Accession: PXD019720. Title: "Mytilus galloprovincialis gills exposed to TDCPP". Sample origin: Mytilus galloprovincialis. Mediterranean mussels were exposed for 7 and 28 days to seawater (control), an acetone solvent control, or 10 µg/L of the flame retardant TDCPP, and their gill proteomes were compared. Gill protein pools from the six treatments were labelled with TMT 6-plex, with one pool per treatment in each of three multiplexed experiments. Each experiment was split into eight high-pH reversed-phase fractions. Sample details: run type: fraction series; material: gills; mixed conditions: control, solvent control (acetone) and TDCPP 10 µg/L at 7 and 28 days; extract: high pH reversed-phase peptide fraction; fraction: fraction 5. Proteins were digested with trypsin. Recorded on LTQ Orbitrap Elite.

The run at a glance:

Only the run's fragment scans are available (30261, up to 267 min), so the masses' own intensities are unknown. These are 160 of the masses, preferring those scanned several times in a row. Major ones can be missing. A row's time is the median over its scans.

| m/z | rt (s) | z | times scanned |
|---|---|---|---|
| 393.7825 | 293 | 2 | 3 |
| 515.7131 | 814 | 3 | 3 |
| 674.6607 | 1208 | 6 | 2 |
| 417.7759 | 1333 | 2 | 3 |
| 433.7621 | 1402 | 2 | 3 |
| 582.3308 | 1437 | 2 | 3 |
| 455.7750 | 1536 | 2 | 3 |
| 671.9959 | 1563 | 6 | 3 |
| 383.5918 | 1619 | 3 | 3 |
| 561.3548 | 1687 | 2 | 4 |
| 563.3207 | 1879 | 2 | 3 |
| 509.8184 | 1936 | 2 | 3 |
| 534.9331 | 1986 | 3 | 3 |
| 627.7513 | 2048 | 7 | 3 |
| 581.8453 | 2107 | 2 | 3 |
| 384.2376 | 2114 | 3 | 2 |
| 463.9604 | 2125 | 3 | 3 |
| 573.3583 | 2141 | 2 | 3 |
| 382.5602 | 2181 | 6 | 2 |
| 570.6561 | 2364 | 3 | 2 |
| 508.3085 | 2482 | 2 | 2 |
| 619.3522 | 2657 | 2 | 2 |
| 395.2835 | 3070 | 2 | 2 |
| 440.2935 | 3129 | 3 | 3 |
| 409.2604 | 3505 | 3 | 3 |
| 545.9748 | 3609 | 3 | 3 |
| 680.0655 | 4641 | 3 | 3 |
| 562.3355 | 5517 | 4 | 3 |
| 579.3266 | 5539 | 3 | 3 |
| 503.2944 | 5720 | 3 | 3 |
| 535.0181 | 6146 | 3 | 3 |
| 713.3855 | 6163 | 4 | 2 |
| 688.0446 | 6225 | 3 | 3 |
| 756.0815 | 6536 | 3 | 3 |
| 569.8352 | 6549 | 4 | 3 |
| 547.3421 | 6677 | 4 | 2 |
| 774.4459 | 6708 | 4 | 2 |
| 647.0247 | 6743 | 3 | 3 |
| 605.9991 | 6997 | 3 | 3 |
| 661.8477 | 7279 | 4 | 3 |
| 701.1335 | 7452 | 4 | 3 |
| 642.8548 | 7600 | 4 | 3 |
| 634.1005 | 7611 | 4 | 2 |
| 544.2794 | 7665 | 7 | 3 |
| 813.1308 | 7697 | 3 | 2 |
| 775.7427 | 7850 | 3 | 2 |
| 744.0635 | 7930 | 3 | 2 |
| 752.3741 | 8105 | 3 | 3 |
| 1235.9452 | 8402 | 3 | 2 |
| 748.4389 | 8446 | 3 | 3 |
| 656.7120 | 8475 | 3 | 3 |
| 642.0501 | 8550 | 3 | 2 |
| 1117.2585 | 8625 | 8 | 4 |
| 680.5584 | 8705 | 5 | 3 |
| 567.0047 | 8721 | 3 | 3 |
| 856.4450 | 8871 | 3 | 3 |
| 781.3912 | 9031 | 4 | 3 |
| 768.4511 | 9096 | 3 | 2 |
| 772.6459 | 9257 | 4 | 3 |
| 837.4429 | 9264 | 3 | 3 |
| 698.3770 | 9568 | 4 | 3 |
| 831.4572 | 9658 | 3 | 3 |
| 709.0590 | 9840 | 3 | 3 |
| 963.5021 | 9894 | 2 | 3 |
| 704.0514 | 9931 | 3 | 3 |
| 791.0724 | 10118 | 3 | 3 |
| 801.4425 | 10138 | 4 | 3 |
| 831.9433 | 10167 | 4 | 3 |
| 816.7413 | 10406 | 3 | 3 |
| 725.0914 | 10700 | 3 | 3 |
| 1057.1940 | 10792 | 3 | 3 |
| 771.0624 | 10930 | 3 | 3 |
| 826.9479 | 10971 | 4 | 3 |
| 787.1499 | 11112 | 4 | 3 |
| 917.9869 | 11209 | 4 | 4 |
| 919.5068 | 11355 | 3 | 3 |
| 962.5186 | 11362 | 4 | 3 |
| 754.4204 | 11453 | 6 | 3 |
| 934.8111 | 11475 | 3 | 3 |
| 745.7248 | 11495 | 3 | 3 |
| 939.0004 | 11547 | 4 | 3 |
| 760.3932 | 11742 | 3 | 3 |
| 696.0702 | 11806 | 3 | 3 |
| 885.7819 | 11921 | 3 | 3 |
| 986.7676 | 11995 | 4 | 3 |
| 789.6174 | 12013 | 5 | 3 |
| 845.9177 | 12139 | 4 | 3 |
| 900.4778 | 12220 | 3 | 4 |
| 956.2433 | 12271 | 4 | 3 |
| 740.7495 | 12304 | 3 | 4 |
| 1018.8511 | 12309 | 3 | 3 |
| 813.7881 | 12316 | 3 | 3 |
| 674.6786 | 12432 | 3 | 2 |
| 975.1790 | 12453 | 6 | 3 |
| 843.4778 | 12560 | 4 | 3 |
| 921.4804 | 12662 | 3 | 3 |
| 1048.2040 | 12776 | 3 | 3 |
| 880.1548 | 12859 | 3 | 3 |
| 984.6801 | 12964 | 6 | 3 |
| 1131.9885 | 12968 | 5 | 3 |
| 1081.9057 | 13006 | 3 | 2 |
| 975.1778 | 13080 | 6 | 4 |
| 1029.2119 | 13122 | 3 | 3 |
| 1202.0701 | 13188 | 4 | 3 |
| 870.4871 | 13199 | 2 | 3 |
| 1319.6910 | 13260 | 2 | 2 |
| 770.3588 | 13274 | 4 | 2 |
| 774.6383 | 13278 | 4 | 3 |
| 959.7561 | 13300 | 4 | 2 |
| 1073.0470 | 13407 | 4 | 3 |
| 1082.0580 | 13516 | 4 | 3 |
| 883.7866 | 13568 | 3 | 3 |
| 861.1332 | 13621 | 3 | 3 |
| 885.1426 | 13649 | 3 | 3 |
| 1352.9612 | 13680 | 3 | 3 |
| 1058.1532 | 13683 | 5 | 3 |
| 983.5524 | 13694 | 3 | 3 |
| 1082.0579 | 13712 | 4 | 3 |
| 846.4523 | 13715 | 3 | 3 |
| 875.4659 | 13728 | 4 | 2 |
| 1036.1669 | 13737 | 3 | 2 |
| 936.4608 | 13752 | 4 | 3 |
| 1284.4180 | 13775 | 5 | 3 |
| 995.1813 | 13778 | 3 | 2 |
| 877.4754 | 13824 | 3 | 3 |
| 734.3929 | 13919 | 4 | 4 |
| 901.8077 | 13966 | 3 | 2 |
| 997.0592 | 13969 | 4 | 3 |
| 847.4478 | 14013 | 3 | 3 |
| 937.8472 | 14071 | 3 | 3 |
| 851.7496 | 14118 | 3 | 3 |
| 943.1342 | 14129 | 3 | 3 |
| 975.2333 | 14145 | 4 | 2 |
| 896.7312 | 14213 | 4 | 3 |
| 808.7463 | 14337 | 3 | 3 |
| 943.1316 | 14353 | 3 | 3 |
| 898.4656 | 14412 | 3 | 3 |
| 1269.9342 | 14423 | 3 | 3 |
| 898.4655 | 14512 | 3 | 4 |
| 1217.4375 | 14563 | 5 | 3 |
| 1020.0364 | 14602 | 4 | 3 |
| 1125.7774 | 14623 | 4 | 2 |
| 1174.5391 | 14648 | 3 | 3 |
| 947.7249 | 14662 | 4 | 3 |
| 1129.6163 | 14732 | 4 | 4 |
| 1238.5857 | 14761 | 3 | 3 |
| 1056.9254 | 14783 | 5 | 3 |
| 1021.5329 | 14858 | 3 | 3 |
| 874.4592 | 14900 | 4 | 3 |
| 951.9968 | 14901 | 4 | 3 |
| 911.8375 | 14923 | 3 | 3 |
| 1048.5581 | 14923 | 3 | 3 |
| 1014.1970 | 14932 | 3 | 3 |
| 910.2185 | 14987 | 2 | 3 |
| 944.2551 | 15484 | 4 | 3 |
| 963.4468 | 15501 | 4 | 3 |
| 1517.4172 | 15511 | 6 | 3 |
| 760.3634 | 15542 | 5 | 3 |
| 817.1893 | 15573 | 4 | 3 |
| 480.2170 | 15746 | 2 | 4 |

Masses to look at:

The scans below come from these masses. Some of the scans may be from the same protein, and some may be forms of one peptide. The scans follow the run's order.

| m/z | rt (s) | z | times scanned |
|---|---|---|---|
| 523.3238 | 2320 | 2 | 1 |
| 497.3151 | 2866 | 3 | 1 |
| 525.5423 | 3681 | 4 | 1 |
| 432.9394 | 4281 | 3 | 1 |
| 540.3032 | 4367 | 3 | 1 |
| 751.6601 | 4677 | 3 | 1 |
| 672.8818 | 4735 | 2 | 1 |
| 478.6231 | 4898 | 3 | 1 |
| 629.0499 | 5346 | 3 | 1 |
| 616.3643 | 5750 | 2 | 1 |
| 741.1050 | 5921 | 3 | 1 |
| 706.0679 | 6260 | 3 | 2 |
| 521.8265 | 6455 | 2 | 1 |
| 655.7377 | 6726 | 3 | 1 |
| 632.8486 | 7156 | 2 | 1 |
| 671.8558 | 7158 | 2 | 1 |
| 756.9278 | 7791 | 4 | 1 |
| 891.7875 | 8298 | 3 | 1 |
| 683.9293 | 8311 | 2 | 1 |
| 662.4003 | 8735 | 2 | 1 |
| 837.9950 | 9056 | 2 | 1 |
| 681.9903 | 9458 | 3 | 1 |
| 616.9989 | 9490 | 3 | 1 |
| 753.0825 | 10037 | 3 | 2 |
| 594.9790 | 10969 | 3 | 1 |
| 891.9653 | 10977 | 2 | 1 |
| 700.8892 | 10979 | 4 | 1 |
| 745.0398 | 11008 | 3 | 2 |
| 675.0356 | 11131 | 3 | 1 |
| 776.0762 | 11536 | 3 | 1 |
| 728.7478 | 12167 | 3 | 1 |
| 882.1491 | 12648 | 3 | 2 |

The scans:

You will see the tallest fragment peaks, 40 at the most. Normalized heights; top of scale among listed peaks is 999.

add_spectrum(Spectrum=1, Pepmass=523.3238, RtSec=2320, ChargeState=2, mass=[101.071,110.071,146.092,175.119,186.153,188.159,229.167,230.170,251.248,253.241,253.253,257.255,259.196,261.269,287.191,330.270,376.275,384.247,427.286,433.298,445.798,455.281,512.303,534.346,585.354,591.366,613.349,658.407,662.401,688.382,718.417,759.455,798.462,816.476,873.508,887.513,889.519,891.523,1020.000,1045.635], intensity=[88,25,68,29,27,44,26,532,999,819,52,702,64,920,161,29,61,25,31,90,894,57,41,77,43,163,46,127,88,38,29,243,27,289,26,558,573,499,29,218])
Best match: [+229.1629]-GPAGTGK[+229.1629], 0.90
Protein: Dynein heavy chain, axonemal (MGAL_10B063050, A0A8B6DPS1)
Peaks accounted for: 230.170 (whole tag), 259.196 (a1), 287.191 (b1), 376.275 (y1), 384.247 (b2), 427.286 (a3), 433.298 (y2), 455.281 (b3), 512.303 (b4), 534.346 (y3), 585.354 (a5), 591.366 (y4), 613.349 (b5), 662.401 (y5), 759.455 (y6), 1045.635 (precursor)

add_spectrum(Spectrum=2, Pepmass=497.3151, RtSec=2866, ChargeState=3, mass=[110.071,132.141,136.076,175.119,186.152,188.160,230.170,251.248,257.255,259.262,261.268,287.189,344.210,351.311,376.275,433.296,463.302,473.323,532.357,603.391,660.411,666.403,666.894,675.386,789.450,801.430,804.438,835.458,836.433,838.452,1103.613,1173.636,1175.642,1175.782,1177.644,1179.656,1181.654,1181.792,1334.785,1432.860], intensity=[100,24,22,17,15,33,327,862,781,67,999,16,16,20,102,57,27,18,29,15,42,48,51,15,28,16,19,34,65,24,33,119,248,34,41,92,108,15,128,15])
Best match: [+229.1629]-GGK[+229.1629]EGAVGK[+229.1629], 0.90
Protein: DnaJ homolog subfamily A member 1 (MGAL_10B072769, A0A8B6BTV6)
Peaks accounted for: 230.170 (whole tag), 287.189 (b1), 344.210 (b2), 376.275 (y1), 433.296 (y2), 532.357 (y3), 603.391 (y4), 660.411 (y5), 789.450 (y6)

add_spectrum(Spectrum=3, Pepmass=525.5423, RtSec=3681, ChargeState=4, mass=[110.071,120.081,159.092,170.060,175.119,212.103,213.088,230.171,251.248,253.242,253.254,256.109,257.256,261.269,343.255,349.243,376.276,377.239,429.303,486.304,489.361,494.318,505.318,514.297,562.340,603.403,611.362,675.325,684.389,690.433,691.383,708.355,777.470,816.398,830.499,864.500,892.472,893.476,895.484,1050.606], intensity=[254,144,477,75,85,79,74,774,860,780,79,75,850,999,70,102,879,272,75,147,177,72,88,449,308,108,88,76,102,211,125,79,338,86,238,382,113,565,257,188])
Best match: [+229.1629]-FHPDK[+229.1629]NPNEGEK[+229.1629], 0.99
Protein: DnaJ homolog subfamily A member 1 (MGAL_10B072769, A0A8B6BTV6)
Peaks accounted for: 110.071 (immonium H), 120.081 (immonium F), 230.171 (whole tag), 349.243 (a1), 376.276 (y1), 377.239 (b1), 486.304 (a2), 505.318 (y2), 514.297 (b2), 562.340 (y3), 684.389 (internal-PDK[+229.1629]N), 691.383 (y4), 895.484 (internal-PDK[+229.1629]NPN)

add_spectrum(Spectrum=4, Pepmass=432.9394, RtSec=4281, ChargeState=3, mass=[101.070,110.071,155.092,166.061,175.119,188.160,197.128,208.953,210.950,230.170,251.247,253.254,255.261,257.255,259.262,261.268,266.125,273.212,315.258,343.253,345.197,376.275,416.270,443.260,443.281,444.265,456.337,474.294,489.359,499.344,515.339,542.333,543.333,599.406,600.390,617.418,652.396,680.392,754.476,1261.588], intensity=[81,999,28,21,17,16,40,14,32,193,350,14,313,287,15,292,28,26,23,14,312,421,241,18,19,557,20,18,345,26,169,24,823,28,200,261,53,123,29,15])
Best match: [+229.1629]-DVVHQLK[+229.1629], 0.99
Protein: DnaJ homolog subfamily A member 1 (MGAL_10B072769, A0A8B6BTV6)
Peaks accounted for: 101.070 (immonium Q), 110.071 (immonium H), 230.170 (whole tag), 266.125 (internal-HQ), 345.197 (b1), 376.275 (y1), 416.270 (a2), 444.265 (b2), 489.359 (y2), 515.339 (a3), 543.333 (b3), 599.406 (y3-H2O), 600.390 (y3-NH3), 617.418 (y3), 652.396 (a4), 680.392 (b4), 754.476 (y4)

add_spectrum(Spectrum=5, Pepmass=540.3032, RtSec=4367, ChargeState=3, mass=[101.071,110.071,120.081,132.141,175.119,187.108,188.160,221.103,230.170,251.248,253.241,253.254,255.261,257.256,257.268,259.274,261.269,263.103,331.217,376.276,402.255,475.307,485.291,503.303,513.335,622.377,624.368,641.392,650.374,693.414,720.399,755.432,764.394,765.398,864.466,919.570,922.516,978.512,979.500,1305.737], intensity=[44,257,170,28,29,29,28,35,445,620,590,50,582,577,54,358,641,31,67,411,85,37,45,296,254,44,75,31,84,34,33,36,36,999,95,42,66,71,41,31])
Best match: [+229.1629]-TATFDVNQHK[+229.1629], 0.99
Protein: Dynein heavy chain, axonemal (MGAL_10B063050, A0A8B6DPS1)
Peaks accounted for: 101.071 (immonium Q), 110.071 (immonium H), 120.081 (immonium F), 230.170 (whole tag), 263.103 (internal-FD), 331.217 (b1), 376.276 (y1), 402.255 (b2), 475.307 (a3), 485.291 (b3-H2O), 503.303 (b3), 513.335 (y2), 622.377 (a4), 624.368 (y3-NH3), 641.392 (y3), 650.374 (b4), 755.432 (y4), 765.398 (b5), 864.466 (b6), 978.512 (b7)

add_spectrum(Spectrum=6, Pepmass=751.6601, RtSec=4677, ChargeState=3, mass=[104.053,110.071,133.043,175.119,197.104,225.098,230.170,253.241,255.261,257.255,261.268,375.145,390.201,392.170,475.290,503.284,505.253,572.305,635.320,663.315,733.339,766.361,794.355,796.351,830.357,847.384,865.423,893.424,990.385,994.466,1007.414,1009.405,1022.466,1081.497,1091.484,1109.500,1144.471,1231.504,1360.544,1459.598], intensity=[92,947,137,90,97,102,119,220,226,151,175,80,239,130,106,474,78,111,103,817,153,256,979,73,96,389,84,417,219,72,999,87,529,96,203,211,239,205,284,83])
Best match: [+229.1629]-C[+57.0215]IC[+57.0215]MVESHC[+57.0215]NNNIGC[+57.0215]R, 0.99
Protein: lysozyme (MGAL_10B079297, A0A8B6D5E9)
Peaks accounted for: 104.053 (immonium M), 110.071 (immonium H), 133.043 (immonium C(cam)), 175.119 (y1), 197.104 (internal-SH-CO), 225.098 (internal-SH), 230.170 (whole tag), 375.145 (y3-NH3), 390.201 (b1), 392.170 (y3), 475.290 (a2), 503.284 (b2), 505.253 (y4), 635.320 (a3), 663.315 (b3), 733.339 (y6), 766.361 (a4), 794.355 (b4), 830.357 (y7-NH3), 847.384 (y7), 865.423 (a5), 893.424 (b5), 990.385 (y8-NH3), 994.466 (a6), 1007.414 (y8), 1022.466 (b6), 1081.497 (a7), 1091.484 (b7-H2O), 1109.500 (b7), 1144.471 (y9), 1231.504 (y10), 1360.544 (y11)

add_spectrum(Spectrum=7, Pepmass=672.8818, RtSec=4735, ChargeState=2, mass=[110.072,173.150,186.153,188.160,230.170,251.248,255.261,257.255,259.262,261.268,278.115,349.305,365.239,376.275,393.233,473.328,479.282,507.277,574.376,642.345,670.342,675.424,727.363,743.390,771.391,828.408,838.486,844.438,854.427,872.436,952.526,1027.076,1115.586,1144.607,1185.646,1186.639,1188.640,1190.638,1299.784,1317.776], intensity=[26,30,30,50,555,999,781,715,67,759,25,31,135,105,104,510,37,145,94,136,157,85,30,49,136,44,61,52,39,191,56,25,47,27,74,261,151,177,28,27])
Best match: [+229.1629]-YNYTTPK[+229.1629], 0.99
Protein: Dynein heavy chain, axonemal (MGAL_10B063050, A0A8B6DPS1)
Peaks accounted for: 230.170 (whole tag), 365.239 (a1), 376.275 (y1), 393.233 (b1), 473.328 (y2), 479.282 (a2), 507.277 (b2), 574.376 (y3), 642.345 (a3), 670.342 (b3), 675.424 (y4), 743.390 (a4), 771.391 (b4), 838.486 (y5), 844.438 (a5), 854.427 (b5-H2O), 872.436 (b5), 952.526 (y6)

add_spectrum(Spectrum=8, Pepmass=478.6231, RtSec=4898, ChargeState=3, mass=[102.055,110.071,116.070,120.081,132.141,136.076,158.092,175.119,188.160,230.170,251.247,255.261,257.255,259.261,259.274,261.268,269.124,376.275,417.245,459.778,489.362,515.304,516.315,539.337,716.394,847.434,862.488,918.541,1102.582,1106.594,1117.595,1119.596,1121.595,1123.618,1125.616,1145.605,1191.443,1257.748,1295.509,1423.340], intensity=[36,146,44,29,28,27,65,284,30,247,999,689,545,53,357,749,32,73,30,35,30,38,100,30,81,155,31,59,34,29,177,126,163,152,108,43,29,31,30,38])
Best match: [+229.1629]-K[+229.1629]MAEVLER, 0.90
Protein: Dynein heavy chain, axonemal (MGAL_10B063050, A0A8B6DPS1)
Peaks accounted for: 102.055 (immonium E), 158.092 (y1-NH3), 175.119 (y1), 230.170 (whole tag), 417.245 (y3), 459.778 (b4^2+), 516.315 (y4), 716.394 (y6), 847.434 (y7), 918.541 (b4)

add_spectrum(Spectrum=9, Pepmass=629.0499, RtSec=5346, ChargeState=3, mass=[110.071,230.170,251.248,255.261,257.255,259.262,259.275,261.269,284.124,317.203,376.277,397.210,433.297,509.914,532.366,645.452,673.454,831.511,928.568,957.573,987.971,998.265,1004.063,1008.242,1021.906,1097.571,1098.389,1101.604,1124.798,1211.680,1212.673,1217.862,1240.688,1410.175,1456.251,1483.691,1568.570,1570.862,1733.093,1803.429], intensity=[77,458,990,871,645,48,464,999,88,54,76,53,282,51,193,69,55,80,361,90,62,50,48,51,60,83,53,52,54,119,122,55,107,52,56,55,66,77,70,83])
Best match: [+229.1629]-SK[+229.1629]PGEPGELVGK[+229.1629], 0.99
Protein: Very long-chain fatty acid transport protein (MGAL_10B004776, A0A8B6EA75)
Peaks accounted for: 230.170 (whole tag), 317.203 (b1), 376.277 (y1), 433.297 (y2), 532.366 (y3), 645.452 (y4), 831.511 (y6), 928.568 (y7), 957.573 (b5), 1211.680 (y10), 1212.673 (y10 isotope), 1240.688 (b8)

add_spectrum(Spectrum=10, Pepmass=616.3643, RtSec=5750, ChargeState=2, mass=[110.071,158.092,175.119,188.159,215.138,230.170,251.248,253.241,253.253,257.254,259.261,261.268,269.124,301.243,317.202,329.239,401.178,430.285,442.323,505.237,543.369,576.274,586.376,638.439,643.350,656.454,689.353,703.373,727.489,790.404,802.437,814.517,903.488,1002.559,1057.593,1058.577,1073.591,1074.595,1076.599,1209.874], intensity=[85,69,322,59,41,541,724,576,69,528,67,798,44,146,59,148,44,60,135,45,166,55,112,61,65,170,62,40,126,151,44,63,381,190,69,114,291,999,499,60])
Best match: [+229.1629]-VLTLASNER, 0.99
Protein: Dynein heavy chain, axonemal (MGAL_10B063050, A0A8B6DPS1)
Peaks accounted for: 158.092 (y1-NH3), 175.119 (y1), 230.170 (whole tag), 301.243 (a1), 329.239 (b1), 401.178 (y3-NH3), 442.323 (b2), 505.237 (y4), 543.369 (b3), 576.274 (y5), 638.439 (b4-H2O), 656.454 (b4), 689.353 (y6), 727.489 (b5), 790.404 (y7), 814.517 (b6), 903.488 (y8)

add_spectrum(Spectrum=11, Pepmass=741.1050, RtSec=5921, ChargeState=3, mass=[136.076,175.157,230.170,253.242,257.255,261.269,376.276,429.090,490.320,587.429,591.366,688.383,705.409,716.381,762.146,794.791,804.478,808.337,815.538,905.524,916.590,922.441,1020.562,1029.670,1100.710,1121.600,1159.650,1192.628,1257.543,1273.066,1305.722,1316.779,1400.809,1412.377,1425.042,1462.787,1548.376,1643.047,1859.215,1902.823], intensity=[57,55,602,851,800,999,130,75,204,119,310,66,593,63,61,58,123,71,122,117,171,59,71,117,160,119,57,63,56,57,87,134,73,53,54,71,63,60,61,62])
Best match: [+229.1629]-K[+229.1629]VETLATDTVNTNK[+229.1629], 0.99
Protein: Laminin, alpha 3/5 (MGAL_10B077704, A0A8B6G9Q8)
Peaks accounted for: 230.170 (whole tag), 376.276 (y1), 490.320 (y2), 587.429 (b1), 591.366 (y3), 688.383 (y4-NH3), 705.409 (y4), 804.478 (y5), 815.538 (b3), 905.524 (y6), 916.590 (b4), 1029.670 (b5), 1100.710 (b6), 1121.600 (y8), 1192.628 (y9), 1305.722 (y10), 1316.779 (b8), 1400.809 (b9-NH3)

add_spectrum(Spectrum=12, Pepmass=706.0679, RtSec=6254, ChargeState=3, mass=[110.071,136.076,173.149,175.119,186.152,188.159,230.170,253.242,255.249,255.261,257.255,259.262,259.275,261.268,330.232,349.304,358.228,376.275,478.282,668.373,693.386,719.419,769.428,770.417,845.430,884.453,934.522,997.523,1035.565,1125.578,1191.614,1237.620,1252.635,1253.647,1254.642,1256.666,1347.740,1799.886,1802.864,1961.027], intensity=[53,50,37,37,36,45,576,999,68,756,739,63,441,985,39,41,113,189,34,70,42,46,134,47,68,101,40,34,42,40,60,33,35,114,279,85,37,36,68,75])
Best match: [+229.1629]-QFK[+229.1629]EQIDTYEK[+229.1629], 0.99
Protein: Dynein heavy chain, axonemal (MGAL_10B063050, A0A8B6DPS1)
Peaks accounted for: 136.076 (immonium Y), 230.170 (whole tag), 330.232 (a1), 358.228 (b1), 376.275 (y1), 668.373 (y3), 769.428 (y4), 884.453 (y5), 997.523 (y6), 1237.620 (y8-NH3), 1254.642 (y8)

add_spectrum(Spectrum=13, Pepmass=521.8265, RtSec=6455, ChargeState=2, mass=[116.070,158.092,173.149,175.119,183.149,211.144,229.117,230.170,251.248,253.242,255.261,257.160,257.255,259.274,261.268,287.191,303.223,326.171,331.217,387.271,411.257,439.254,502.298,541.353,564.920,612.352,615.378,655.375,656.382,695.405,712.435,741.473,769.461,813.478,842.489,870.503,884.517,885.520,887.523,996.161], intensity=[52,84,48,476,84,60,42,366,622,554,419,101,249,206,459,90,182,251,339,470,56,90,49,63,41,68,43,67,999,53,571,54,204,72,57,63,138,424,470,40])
Best match: [+229.1629]-TPIDLVR, 0.98
Protein: Dynein heavy chain, axonemal (MGAL_10B063050, A0A8B6DPS1)
Peaks accounted for: 158.092 (y1-NH3), 175.119 (y1), 183.149 (internal-PI-CO), 211.144 (internal-PI), 229.117 (internal-ID), 230.170 (whole tag), 257.160 (y2-NH3), 303.223 (a1), 326.171 (internal-PID), 331.217 (b1), 387.271 (y3), 439.254 (internal-PIDL), 502.298 (y4), 541.353 (b3), 615.378 (y5), 656.382 (b4), 695.405 (y6-NH3), 712.435 (y6), 741.473 (a5), 769.461 (b5)

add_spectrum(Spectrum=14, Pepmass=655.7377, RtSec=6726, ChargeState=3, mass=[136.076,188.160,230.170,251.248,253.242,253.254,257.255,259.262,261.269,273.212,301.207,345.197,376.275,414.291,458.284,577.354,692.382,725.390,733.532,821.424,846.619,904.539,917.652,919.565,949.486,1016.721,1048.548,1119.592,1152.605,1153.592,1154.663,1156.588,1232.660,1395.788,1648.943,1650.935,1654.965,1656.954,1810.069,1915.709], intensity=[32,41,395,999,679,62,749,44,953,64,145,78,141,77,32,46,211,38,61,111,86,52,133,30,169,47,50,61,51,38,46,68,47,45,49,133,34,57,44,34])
Best match: [+229.1629]-AIYDEQVALK[+229.1629]K[+229.1629], 0.99
Protein: a variant or close relative of Dynein heavy chain, axonemal (MGAL_10B063050, A0A8B6DPS1)
Peaks accounted for: 136.076 (immonium Y), 230.170 (whole tag), 273.212 (a1), 301.207 (b1), 376.275 (y1), 414.291 (b2), 577.354 (b3), 692.382 (b4), 733.532 (y2), 821.424 (b5), 846.619 (y3), 917.652 (y4), 949.486 (b6), 1016.721 (y5), 1048.548 (b7), 1119.592 (b8), 1232.660 (b9)

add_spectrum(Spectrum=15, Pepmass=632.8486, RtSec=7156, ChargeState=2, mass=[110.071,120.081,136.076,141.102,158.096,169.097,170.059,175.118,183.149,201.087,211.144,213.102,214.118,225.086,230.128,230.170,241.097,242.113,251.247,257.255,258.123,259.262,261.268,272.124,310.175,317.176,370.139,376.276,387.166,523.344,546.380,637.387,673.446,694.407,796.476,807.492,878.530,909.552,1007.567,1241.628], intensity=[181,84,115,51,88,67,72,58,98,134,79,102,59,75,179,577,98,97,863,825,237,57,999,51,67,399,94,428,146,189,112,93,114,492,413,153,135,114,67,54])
Best match: WAEAIGNFK[+229.1629], 0.99
Protein: Dynein heavy chain, axonemal (MGAL_10B063050, A0A8B6DPS1)
Peaks accounted for: 120.081 (immonium F), 230.128 (a2), 230.170 (whole tag), 258.123 (b2), 272.124 (internal-AEA), 376.276 (y1), 387.166 (b3), 523.344 (y2), 637.387 (y3), 694.407 (y4), 807.492 (y5), 878.530 (y6), 1007.567 (y7)

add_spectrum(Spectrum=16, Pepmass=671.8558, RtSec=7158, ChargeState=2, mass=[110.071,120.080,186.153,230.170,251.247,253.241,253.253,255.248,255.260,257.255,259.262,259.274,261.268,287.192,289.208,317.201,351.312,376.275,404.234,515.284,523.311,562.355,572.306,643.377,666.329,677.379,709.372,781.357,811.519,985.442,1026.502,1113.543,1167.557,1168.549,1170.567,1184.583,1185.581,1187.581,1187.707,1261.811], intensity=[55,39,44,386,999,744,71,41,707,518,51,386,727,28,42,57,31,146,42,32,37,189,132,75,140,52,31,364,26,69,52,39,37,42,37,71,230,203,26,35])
Best match: [+229.1629]-SSFDDWK[+229.1629], 0.98
Protein: Dynein heavy chain, axonemal (MGAL_10B063050, A0A8B6DPS1)
Peaks accounted for: 120.080 (immonium F), 230.170 (whole tag), 289.208 (a1), 317.201 (b1), 376.275 (y1), 404.234 (b2), 523.311 (a3), 562.355 (y2), 666.329 (b4), 677.379 (y3), 781.357 (b5), 1026.502 (y6)

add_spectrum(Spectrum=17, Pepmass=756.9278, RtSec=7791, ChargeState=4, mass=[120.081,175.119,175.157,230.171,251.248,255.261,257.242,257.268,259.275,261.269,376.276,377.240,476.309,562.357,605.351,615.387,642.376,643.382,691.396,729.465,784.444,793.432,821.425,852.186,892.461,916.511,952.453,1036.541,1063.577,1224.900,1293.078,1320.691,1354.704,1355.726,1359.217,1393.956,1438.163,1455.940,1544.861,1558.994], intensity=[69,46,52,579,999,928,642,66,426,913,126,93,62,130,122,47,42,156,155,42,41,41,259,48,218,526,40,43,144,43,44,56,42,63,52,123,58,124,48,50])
Best match: [+229.1629]-FVESEAPEK[+229.1629]EK[+229.1629]FPQEWK[+229.1629], 0.99
Protein: Dynein heavy chain, axonemal (MGAL_10B063050, A0A8B6DPS1)
Peaks accounted for: 120.081 (immonium F), 230.171 (whole tag), 376.276 (y1), 377.240 (b1), 476.309 (b2), 562.357 (y2), 605.351 (b3), 691.396 (y3), 793.432 (a5), 821.425 (b5), 892.461 (b6), 916.511 (y5), 1063.577 (y6)

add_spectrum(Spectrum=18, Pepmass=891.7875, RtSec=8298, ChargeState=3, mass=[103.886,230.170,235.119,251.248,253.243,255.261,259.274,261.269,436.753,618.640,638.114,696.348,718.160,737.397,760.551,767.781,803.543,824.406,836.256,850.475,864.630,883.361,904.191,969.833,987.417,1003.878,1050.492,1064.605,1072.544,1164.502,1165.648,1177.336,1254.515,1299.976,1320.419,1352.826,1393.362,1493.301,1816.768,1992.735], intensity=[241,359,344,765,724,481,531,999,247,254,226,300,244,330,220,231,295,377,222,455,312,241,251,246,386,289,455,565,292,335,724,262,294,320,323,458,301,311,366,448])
Best match: LANPHYQPEMQAQTTLINFTVTR, 0.90
Protein: Dynein heavy chain, axonemal (MGAL_10B063050, A0A8B6DPS1)
Peaks accounted for: 696.348 (b6), 737.397 (y6), 824.406 (b7), 850.475 (y7), 1050.492 (b9), 1064.605 (y9), 1164.502 (b10-NH3), 1165.648 (y10)

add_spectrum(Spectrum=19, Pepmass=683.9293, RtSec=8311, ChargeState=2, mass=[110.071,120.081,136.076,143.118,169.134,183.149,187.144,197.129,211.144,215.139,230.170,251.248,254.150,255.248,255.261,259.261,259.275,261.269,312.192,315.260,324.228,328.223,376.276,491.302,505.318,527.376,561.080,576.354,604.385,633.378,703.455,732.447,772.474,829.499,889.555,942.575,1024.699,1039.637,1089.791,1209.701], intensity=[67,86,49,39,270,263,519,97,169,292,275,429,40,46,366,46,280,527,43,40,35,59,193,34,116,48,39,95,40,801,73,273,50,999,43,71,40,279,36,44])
Best match: TLLPLPVGAEK[+229.1629], 0.99
Protein: Dynein heavy chain, axonemal (MGAL_10B063050, A0A8B6DPS1)
Peaks accounted for: 183.149 (internal-LP-CO), 187.144 (a2), 197.129 (b2-H2O), 211.144 (internal-LP), 215.139 (b2), 230.170 (whole tag), 254.150 (internal-PVG), 324.228 (internal-LLP), 328.223 (b3), 376.276 (y1), 505.318 (y2), 576.354 (y3), 633.378 (y4), 732.447 (y5), 829.499 (y6), 942.575 (y7), 1039.637 (y8)

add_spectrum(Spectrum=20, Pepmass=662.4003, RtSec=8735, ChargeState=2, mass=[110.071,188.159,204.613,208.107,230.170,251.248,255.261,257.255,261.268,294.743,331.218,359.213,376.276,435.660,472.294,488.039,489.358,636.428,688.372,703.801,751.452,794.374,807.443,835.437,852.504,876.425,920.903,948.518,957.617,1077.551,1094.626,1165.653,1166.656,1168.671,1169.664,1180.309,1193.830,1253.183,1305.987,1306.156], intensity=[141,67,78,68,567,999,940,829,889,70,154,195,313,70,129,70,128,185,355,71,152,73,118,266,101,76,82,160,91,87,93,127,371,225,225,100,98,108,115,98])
Best match: [+229.1629]-ELTDFIK[+229.1629], 0.99
Protein: Dynein heavy chain, axonemal (MGAL_10B063050, A0A8B6DPS1)
Peaks accounted for: 230.170 (whole tag), 331.218 (a1), 359.213 (b1), 376.276 (y1), 472.294 (b2), 489.358 (y2), 636.428 (y3), 688.372 (b4), 751.452 (y4), 807.443 (a5), 835.437 (b5), 852.504 (y5), 948.518 (b6)

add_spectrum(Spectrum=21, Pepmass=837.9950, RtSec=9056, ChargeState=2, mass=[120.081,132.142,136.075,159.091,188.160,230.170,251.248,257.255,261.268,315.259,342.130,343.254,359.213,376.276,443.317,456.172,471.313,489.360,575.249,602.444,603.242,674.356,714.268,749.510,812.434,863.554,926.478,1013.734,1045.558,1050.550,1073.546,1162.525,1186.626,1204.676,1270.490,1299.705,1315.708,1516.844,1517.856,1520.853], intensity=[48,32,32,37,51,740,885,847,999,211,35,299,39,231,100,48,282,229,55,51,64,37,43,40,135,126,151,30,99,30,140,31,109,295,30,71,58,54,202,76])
Best match: [+229.1629]-LQPEDNFILK[+229.1629], 0.99
Protein: a variant or close relative of Dynein heavy chain, axonemal (MGAL_10B063050, A0A8B6DPS1)
Peaks accounted for: 120.081 (immonium F), 230.170 (whole tag), 315.259 (a1), 342.130 (internal-PED), 343.254 (b1), 376.276 (y1), 443.317 (a2), 456.172 (internal-PEDN), 471.313 (b2), 489.360 (y2), 602.444 (y3), 603.242 (internal-PEDNF), 749.510 (y4), 812.434 (b5), 863.554 (y5), 926.478 (b6), 1045.558 (a7), 1073.546 (b7), 1186.626 (b8), 1204.676 (y8), 1299.705 (b9), 1315.708 (y9-NH3)

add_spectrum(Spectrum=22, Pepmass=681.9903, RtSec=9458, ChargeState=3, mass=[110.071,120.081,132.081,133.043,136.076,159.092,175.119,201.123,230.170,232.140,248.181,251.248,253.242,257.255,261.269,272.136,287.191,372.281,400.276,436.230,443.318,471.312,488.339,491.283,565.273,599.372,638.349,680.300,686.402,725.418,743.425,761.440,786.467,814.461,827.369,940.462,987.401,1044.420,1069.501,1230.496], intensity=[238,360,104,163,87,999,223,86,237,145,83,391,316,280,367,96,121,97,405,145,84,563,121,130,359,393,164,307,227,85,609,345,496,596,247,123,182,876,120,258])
Best match: [+229.1629]-GLAQSGAWGC[+57.0215]FDEFNR, 0.99
Protein: Dynein heavy chain, axonemal (MGAL_10B063050, A0A8B6DPS1)
Peaks accounted for: 120.081 (immonium F), 133.043 (immonium C(cam)), 159.092 (immonium W), 175.119 (y1), 230.170 (whole tag), 272.136 (y2-NH3), 287.191 (b1), 372.281 (a2), 400.276 (b2), 436.230 (y3), 443.318 (a3), 471.312 (b3), 565.273 (y4), 599.372 (b4), 680.300 (y5), 686.402 (b5), 725.418 (b6-H2O), 743.425 (b6), 786.467 (a7), 814.461 (b7), 827.369 (y6), 987.401 (y7), 1044.420 (y8), 1230.496 (y9)

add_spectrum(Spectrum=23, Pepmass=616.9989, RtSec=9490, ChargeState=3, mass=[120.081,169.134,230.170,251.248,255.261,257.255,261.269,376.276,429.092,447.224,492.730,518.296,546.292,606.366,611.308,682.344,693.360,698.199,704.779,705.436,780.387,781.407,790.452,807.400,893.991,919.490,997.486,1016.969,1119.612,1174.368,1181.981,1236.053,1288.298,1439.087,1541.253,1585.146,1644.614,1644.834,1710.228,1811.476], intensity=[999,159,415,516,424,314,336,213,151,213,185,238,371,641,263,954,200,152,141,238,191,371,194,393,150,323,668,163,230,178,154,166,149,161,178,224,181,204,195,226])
Best match: [+229.1629]-MSYAVTDFVTEK[+229.1629], 0.99
Protein: Dynein heavy chain, axonemal (MGAL_10B063050, A0A8B6DPS1)
Peaks accounted for: 120.081 (immonium F), 230.170 (whole tag), 376.276 (y1), 606.366 (y3), 611.308 (b3), 682.344 (b4), 705.436 (y4), 781.407 (b5), 997.486 (b7)

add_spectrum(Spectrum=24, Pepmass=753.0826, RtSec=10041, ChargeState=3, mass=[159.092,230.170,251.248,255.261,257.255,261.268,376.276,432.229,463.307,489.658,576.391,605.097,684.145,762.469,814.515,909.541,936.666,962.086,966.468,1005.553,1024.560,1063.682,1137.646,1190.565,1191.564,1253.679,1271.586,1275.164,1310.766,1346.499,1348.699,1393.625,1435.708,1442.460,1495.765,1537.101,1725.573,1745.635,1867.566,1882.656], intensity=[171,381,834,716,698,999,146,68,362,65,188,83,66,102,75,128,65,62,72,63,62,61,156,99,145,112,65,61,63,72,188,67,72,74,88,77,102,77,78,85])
Best match: [+229.1629]-SDK[+229.1629]TDDLDFWLSK[+229.1629], 0.99
Protein: AP-3 complex subunit delta (MGAL_10B013723, A0A8B6GT04)
Peaks accounted for: 159.092 (immonium W), 230.170 (whole tag), 376.276 (y1), 432.229 (b2), 463.307 (y2), 576.391 (y3), 762.469 (y4), 909.541 (y5), 1005.553 (b5), 1024.560 (y6), 1137.646 (y7), 1348.699 (b8), 1495.765 (b9)

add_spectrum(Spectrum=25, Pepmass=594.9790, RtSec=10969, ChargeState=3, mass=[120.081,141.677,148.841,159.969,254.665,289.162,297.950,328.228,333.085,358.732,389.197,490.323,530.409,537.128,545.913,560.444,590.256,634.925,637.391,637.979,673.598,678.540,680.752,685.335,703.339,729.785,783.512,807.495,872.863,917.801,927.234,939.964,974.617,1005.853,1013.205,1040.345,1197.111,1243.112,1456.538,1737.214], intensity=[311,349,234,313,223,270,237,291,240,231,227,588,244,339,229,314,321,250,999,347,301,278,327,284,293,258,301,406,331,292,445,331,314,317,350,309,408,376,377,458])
Best match: [+229.1629]-IFFIGASDLEGDNR, 0.90
Protein: C-type lectin domain-containing protein (MGAL_10B040715, A0A8B6CUX6)
Peaks accounted for: 120.081 (immonium F), 289.162 (y2), 490.323 (b2), 590.256 (y5), 637.391 (b3), 685.335 (y6-H2O), 703.339 (y6), 807.495 (b5)

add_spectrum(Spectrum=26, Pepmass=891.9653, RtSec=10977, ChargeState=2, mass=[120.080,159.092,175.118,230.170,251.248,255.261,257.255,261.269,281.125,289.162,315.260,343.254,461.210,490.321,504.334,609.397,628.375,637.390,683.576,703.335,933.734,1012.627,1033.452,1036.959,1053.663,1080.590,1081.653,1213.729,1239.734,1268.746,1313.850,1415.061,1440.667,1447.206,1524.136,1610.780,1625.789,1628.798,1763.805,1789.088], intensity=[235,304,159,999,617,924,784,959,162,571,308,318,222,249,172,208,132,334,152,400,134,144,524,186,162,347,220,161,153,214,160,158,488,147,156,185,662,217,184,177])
The same neutral mass as scan 25, in a different charge state and at about the same time. Recurring here: scan 25's b2, b3, y2 and y6.
Best match: [+229.1629]-IFFIGASDLEGDNR, 0.99
Protein: C-type lectin domain-containing protein (MGAL_10B040715, A0A8B6CUX6)
Peaks accounted for: 120.080 (immonium F), 175.118 (y1), 230.170 (whole tag), 289.162 (y2), 315.260 (a1), 343.254 (b1), 461.210 (y4), 490.321 (b2), 609.397 (a3), 637.390 (b3), 703.335 (y6), 1033.452 (y10), 1080.590 (b8), 1440.667 (y13)

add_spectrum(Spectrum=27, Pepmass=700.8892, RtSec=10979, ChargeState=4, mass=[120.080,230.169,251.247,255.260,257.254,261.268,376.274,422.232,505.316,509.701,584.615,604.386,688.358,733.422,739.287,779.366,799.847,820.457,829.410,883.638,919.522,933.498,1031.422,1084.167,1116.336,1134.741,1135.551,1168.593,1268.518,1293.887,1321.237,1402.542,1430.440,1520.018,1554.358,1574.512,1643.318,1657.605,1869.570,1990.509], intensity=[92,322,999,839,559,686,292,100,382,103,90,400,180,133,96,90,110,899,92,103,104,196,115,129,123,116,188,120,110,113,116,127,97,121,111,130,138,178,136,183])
Best match: [+229.1629]-RFDGIDSDFK[+229.1629]ELVSEVEK[+229.1629], 0.90
Protein: Dynein heavy chain, axonemal (MGAL_10B063050, A0A8B6DPS1)
Peaks accounted for: 120.080 (immonium F), 230.169 (whole tag), 376.274 (y1), 505.316 (y2), 604.386 (y3), 688.358 (b4-NH3), 733.422 (y4), 820.457 (y5), 919.522 (y6), 933.498 (b6), 1135.551 (b8)

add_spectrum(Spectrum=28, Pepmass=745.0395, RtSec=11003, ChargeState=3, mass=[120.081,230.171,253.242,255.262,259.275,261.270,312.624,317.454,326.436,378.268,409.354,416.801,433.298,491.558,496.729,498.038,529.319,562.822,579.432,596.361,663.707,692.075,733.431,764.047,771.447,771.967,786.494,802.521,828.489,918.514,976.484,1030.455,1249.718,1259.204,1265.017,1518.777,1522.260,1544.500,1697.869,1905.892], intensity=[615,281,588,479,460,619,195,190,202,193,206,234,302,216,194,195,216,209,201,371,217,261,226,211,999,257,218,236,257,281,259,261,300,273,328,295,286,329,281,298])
Best match: [+229.1629]-DALLEFVADNC[+57.0215]C[+57.0215]YGK[+229.1629], 0.90
Protein: Protein SSUH2 homolog (MGAL_10B003891, A0A8B6GUS4)
Peaks accounted for: 120.081 (immonium F), 230.171 (whole tag), 433.298 (y2), 529.319 (b3), 596.361 (y3), 771.447 (b5), 918.514 (b6)

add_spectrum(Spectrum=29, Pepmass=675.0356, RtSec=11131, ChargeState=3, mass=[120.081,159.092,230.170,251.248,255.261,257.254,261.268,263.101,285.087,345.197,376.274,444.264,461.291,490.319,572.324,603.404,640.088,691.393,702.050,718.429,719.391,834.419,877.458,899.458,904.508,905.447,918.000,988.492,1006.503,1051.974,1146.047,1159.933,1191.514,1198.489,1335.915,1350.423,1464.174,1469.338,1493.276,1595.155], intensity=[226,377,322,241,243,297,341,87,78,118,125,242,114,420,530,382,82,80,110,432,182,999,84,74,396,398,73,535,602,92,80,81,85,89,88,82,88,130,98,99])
Best match: [+229.1629]-DVQFDATIWDLNK[+229.1629], 0.99
Protein: Laminin, alpha 3/5 (MGAL_10B077704, A0A8B6G9Q8)
Peaks accounted for: 120.081 (immonium F), 159.092 (immonium W), 230.170 (whole tag), 263.101 (internal-FD), 345.197 (b1), 376.274 (y1), 444.264 (b2), 490.319 (y2), 572.324 (b3), 603.404 (y3), 691.393 (a4), 718.429 (y4), 719.391 (b4), 834.419 (b5), 877.458 (a6), 904.508 (y5), 905.447 (b6), 988.492 (b7-H2O), 1006.503 (b7)

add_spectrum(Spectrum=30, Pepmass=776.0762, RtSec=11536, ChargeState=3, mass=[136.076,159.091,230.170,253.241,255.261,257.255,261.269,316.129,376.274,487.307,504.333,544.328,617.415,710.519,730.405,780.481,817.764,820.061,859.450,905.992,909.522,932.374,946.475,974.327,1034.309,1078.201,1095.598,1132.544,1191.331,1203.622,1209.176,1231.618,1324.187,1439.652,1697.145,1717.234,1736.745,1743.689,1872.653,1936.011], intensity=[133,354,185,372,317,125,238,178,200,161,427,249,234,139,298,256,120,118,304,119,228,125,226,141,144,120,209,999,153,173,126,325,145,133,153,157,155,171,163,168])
Best match: [+229.1629]-SLNWESEGVWEYIQK[+229.1629], 0.99
Protein: Dynein heavy chain, axonemal (MGAL_10B063050, A0A8B6DPS1)
Peaks accounted for: 136.076 (immonium Y), 159.091 (immonium W), 230.170 (whole tag), 316.129 (internal-WE), 376.274 (y1), 487.307 (y2-NH3), 504.333 (y2), 544.328 (b3), 617.415 (y3), 730.405 (b4), 780.481 (y4), 859.450 (b5), 909.522 (y5), 946.475 (b6), 1095.598 (y6), 1132.544 (b8), 1203.622 (a9), 1231.618 (b9)

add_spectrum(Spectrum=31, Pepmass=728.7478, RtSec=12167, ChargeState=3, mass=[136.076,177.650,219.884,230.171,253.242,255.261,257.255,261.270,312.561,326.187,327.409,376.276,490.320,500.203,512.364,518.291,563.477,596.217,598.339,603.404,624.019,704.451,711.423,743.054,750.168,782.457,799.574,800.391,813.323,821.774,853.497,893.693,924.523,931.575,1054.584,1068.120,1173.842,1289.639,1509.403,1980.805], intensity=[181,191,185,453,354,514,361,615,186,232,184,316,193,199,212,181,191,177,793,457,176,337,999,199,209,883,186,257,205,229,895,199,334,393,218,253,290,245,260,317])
Best match: [+229.1629]-AEPALAAAEEALNTLNK[+229.1629], 0.99
Protein: a variant or close relative of Dynein heavy chain, axonemal (MGAL_10B063050, A0A8B6DPS1)
Peaks accounted for: 230.171 (whole tag), 376.276 (y1), 490.320 (y2), 598.339 (b4), 603.404 (y3), 704.451 (y4), 711.423 (b5), 782.457 (b6), 853.497 (b7), 924.523 (b8), 931.575 (y6)

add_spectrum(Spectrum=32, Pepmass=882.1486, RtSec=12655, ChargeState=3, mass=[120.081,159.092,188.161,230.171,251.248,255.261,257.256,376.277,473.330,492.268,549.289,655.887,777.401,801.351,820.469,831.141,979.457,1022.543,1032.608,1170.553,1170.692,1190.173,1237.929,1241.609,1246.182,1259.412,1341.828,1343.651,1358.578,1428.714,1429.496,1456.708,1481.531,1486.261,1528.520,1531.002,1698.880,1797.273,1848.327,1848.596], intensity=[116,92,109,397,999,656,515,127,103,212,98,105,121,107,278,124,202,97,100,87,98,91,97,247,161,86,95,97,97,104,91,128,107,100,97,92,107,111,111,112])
Relative to scan 27, this peptide measures about 156.10 Da lighter. Shared peaks include that scan's y1 and y5. Shifted by that mass: that scan's b6 to 777.401 (b5 here), b8 to 979.457 (b7 here).
Best match: [+229.1629]-FDGIDSDFK[+229.1629]ELVSEVEK[+229.1629], 0.90
Protein: Dynein heavy chain, axonemal (MGAL_10B063050, A0A8B6DPS1)
Peaks accounted for: 120.081 (immonium F), 230.171 (whole tag), 376.277 (y1), 492.268 (b2), 549.289 (b3), 777.401 (b5), 820.469 (y5), 979.457 (b7), 1032.608 (y7)

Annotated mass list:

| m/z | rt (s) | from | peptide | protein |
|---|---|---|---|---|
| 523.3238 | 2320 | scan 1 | [+229.1629]-GPAGTGK[+229.1629] | Dynein heavy chain, axonemal (A0A8B6DPS1) |
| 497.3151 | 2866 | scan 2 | [+229.1629]-GGK[+229.1629]EGAVGK[+229.1629] | DnaJ homolog subfamily A member 1 (A0A8B6BTV6) |
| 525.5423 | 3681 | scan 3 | [+229.1629]-FHPDK[+229.1629]NPNEGEK[+229.1629] | DnaJ homolog subfamily A member 1 (A0A8B6BTV6) |
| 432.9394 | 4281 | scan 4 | [+229.1629]-DVVHQLK[+229.1629] | DnaJ homolog subfamily A member 1 (A0A8B6BTV6) |
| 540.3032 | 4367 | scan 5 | [+229.1629]-TATFDVNQHK[+229.1629] | Dynein heavy chain, axonemal (A0A8B6DPS1) |
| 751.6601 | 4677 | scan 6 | [+229.1629]-C[+57.0215]IC[+57.0215]MVESHC[+57.0215]NNNIGC[+57.0215]R | lysozyme (A0A8B6D5E9) |
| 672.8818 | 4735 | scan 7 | [+229.1629]-YNYTTPK[+229.1629] | Dynein heavy chain, axonemal (A0A8B6DPS1) |
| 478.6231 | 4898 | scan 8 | [+229.1629]-K[+229.1629]MAEVLER | Dynein heavy chain, axonemal (A0A8B6DPS1) |
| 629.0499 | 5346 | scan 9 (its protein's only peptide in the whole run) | [+229.1629]-SK[+229.1629]PGEPGELVGK[+229.1629] | Very long-chain fatty acid transport protein (A0A8B6EA75) (rests on one peptide) |
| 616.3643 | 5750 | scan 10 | [+229.1629]-VLTLASNER | Dynein heavy chain, axonemal (A0A8B6DPS1) |
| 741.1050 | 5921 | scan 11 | [+229.1629]-K[+229.1629]VETLATDTVNTNK[+229.1629] | Laminin, alpha 3/5 (A0A8B6G9Q8) |
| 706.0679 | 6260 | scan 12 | [+229.1629]-QFK[+229.1629]EQIDTYEK[+229.1629] | Dynein heavy chain, axonemal (A0A8B6DPS1) |
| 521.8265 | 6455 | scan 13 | [+229.1629]-TPIDLVR | Dynein heavy chain, axonemal (A0A8B6DPS1) |
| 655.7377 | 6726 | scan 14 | [+229.1629]-AIYDEQVALK[+229.1629]K[+229.1629] | a variant or close relative of Dynein heavy chain, axonemal (A0A8B6DPS1) |
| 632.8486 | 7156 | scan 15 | WAEAIGNFK[+229.1629] | Dynein heavy chain, axonemal (A0A8B6DPS1) |
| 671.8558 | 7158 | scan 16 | [+229.1629]-SSFDDWK[+229.1629] | Dynein heavy chain, axonemal (A0A8B6DPS1) |
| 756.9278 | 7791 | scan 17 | [+229.1629]-FVESEAPEK[+229.1629]EK[+229.1629]FPQEWK[+229.1629] | Dynein heavy chain, axonemal (A0A8B6DPS1) |
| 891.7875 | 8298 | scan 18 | LANPHYQPEMQAQTTLINFTVTR | Dynein heavy chain, axonemal (A0A8B6DPS1) |
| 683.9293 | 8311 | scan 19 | TLLPLPVGAEK[+229.1629] | Dynein heavy chain, axonemal (A0A8B6DPS1) |
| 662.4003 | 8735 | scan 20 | [+229.1629]-ELTDFIK[+229.1629] | Dynein heavy chain, axonemal (A0A8B6DPS1) |
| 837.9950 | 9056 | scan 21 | [+229.1629]-LQPEDNFILK[+229.1629] | a variant or close relative of Dynein heavy chain, axonemal (A0A8B6DPS1) |
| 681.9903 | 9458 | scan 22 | [+229.1629]-GLAQSGAWGC[+57.0215]FDEFNR | Dynein heavy chain, axonemal (A0A8B6DPS1) |
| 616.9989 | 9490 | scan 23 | [+229.1629]-MSYAVTDFVTEK[+229.1629] | Dynein heavy chain, axonemal (A0A8B6DPS1) |
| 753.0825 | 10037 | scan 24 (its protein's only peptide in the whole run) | [+229.1629]-SDK[+229.1629]TDDLDFWLSK[+229.1629] | AP-3 complex subunit delta (A0A8B6GT04) (rests on one peptide) |
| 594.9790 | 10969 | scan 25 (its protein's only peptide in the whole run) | [+229.1629]-IFFIGASDLEGDNR | C-type lectin domain-containing protein (A0A8B6CUX6) (rests on one peptide) |
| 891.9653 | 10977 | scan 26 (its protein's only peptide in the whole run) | [+229.1629]-IFFIGASDLEGDNR | C-type lectin domain-containing protein (A0A8B6CUX6) (rests on one peptide) |
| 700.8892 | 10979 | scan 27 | [+229.1629]-RFDGIDSDFK[+229.1629]ELVSEVEK[+229.1629] | Dynein heavy chain, axonemal (A0A8B6DPS1) |
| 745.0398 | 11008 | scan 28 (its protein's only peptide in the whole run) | [+229.1629]-DALLEFVADNC[+57.0215]C[+57.0215]YGK[+229.1629] | Protein SSUH2 homolog (A0A8B6GUS4) (rests on one peptide) |
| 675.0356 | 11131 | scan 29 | [+229.1629]-DVQFDATIWDLNK[+229.1629] | Laminin, alpha 3/5 (A0A8B6G9Q8) |
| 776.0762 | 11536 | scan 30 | [+229.1629]-SLNWESEGVWEYIQK[+229.1629] | Dynein heavy chain, axonemal (A0A8B6DPS1) |
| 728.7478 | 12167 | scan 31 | [+229.1629]-AEPALAAAEEALNTLNK[+229.1629] | a variant or close relative of Dynein heavy chain, axonemal (A0A8B6DPS1) |
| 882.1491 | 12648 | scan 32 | [+229.1629]-FDGIDSDFK[+229.1629]ELVSEVEK[+229.1629] | Dynein heavy chain, axonemal (A0A8B6DPS1) |

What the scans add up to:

- Scans 1, 5, 7, 8, 10, 12, 13, 14, 15, 16, 17, 18, 19, 20, 21, 22, 23, 27, 30, 31 and 32: 21 peptides of Dynein heavy chain, axonemal (MGAL_10B063050, A0A8B6DPS1) or of its close relatives.
- Scans 2, 3 and 4: 3 peptides of DnaJ homolog subfamily A member 1 (MGAL_10B072769, A0A8B6BTV6). These scans cover residues 33-44, 106-112 and 141-149 of its 400 residues.
- Scans 11 and 29: 2 peptides of Laminin, alpha 3/5 (MGAL_10B077704, A0A8B6G9Q8). These scans cover residues 2605-2618 and 3034-3046 of its 3651 residues.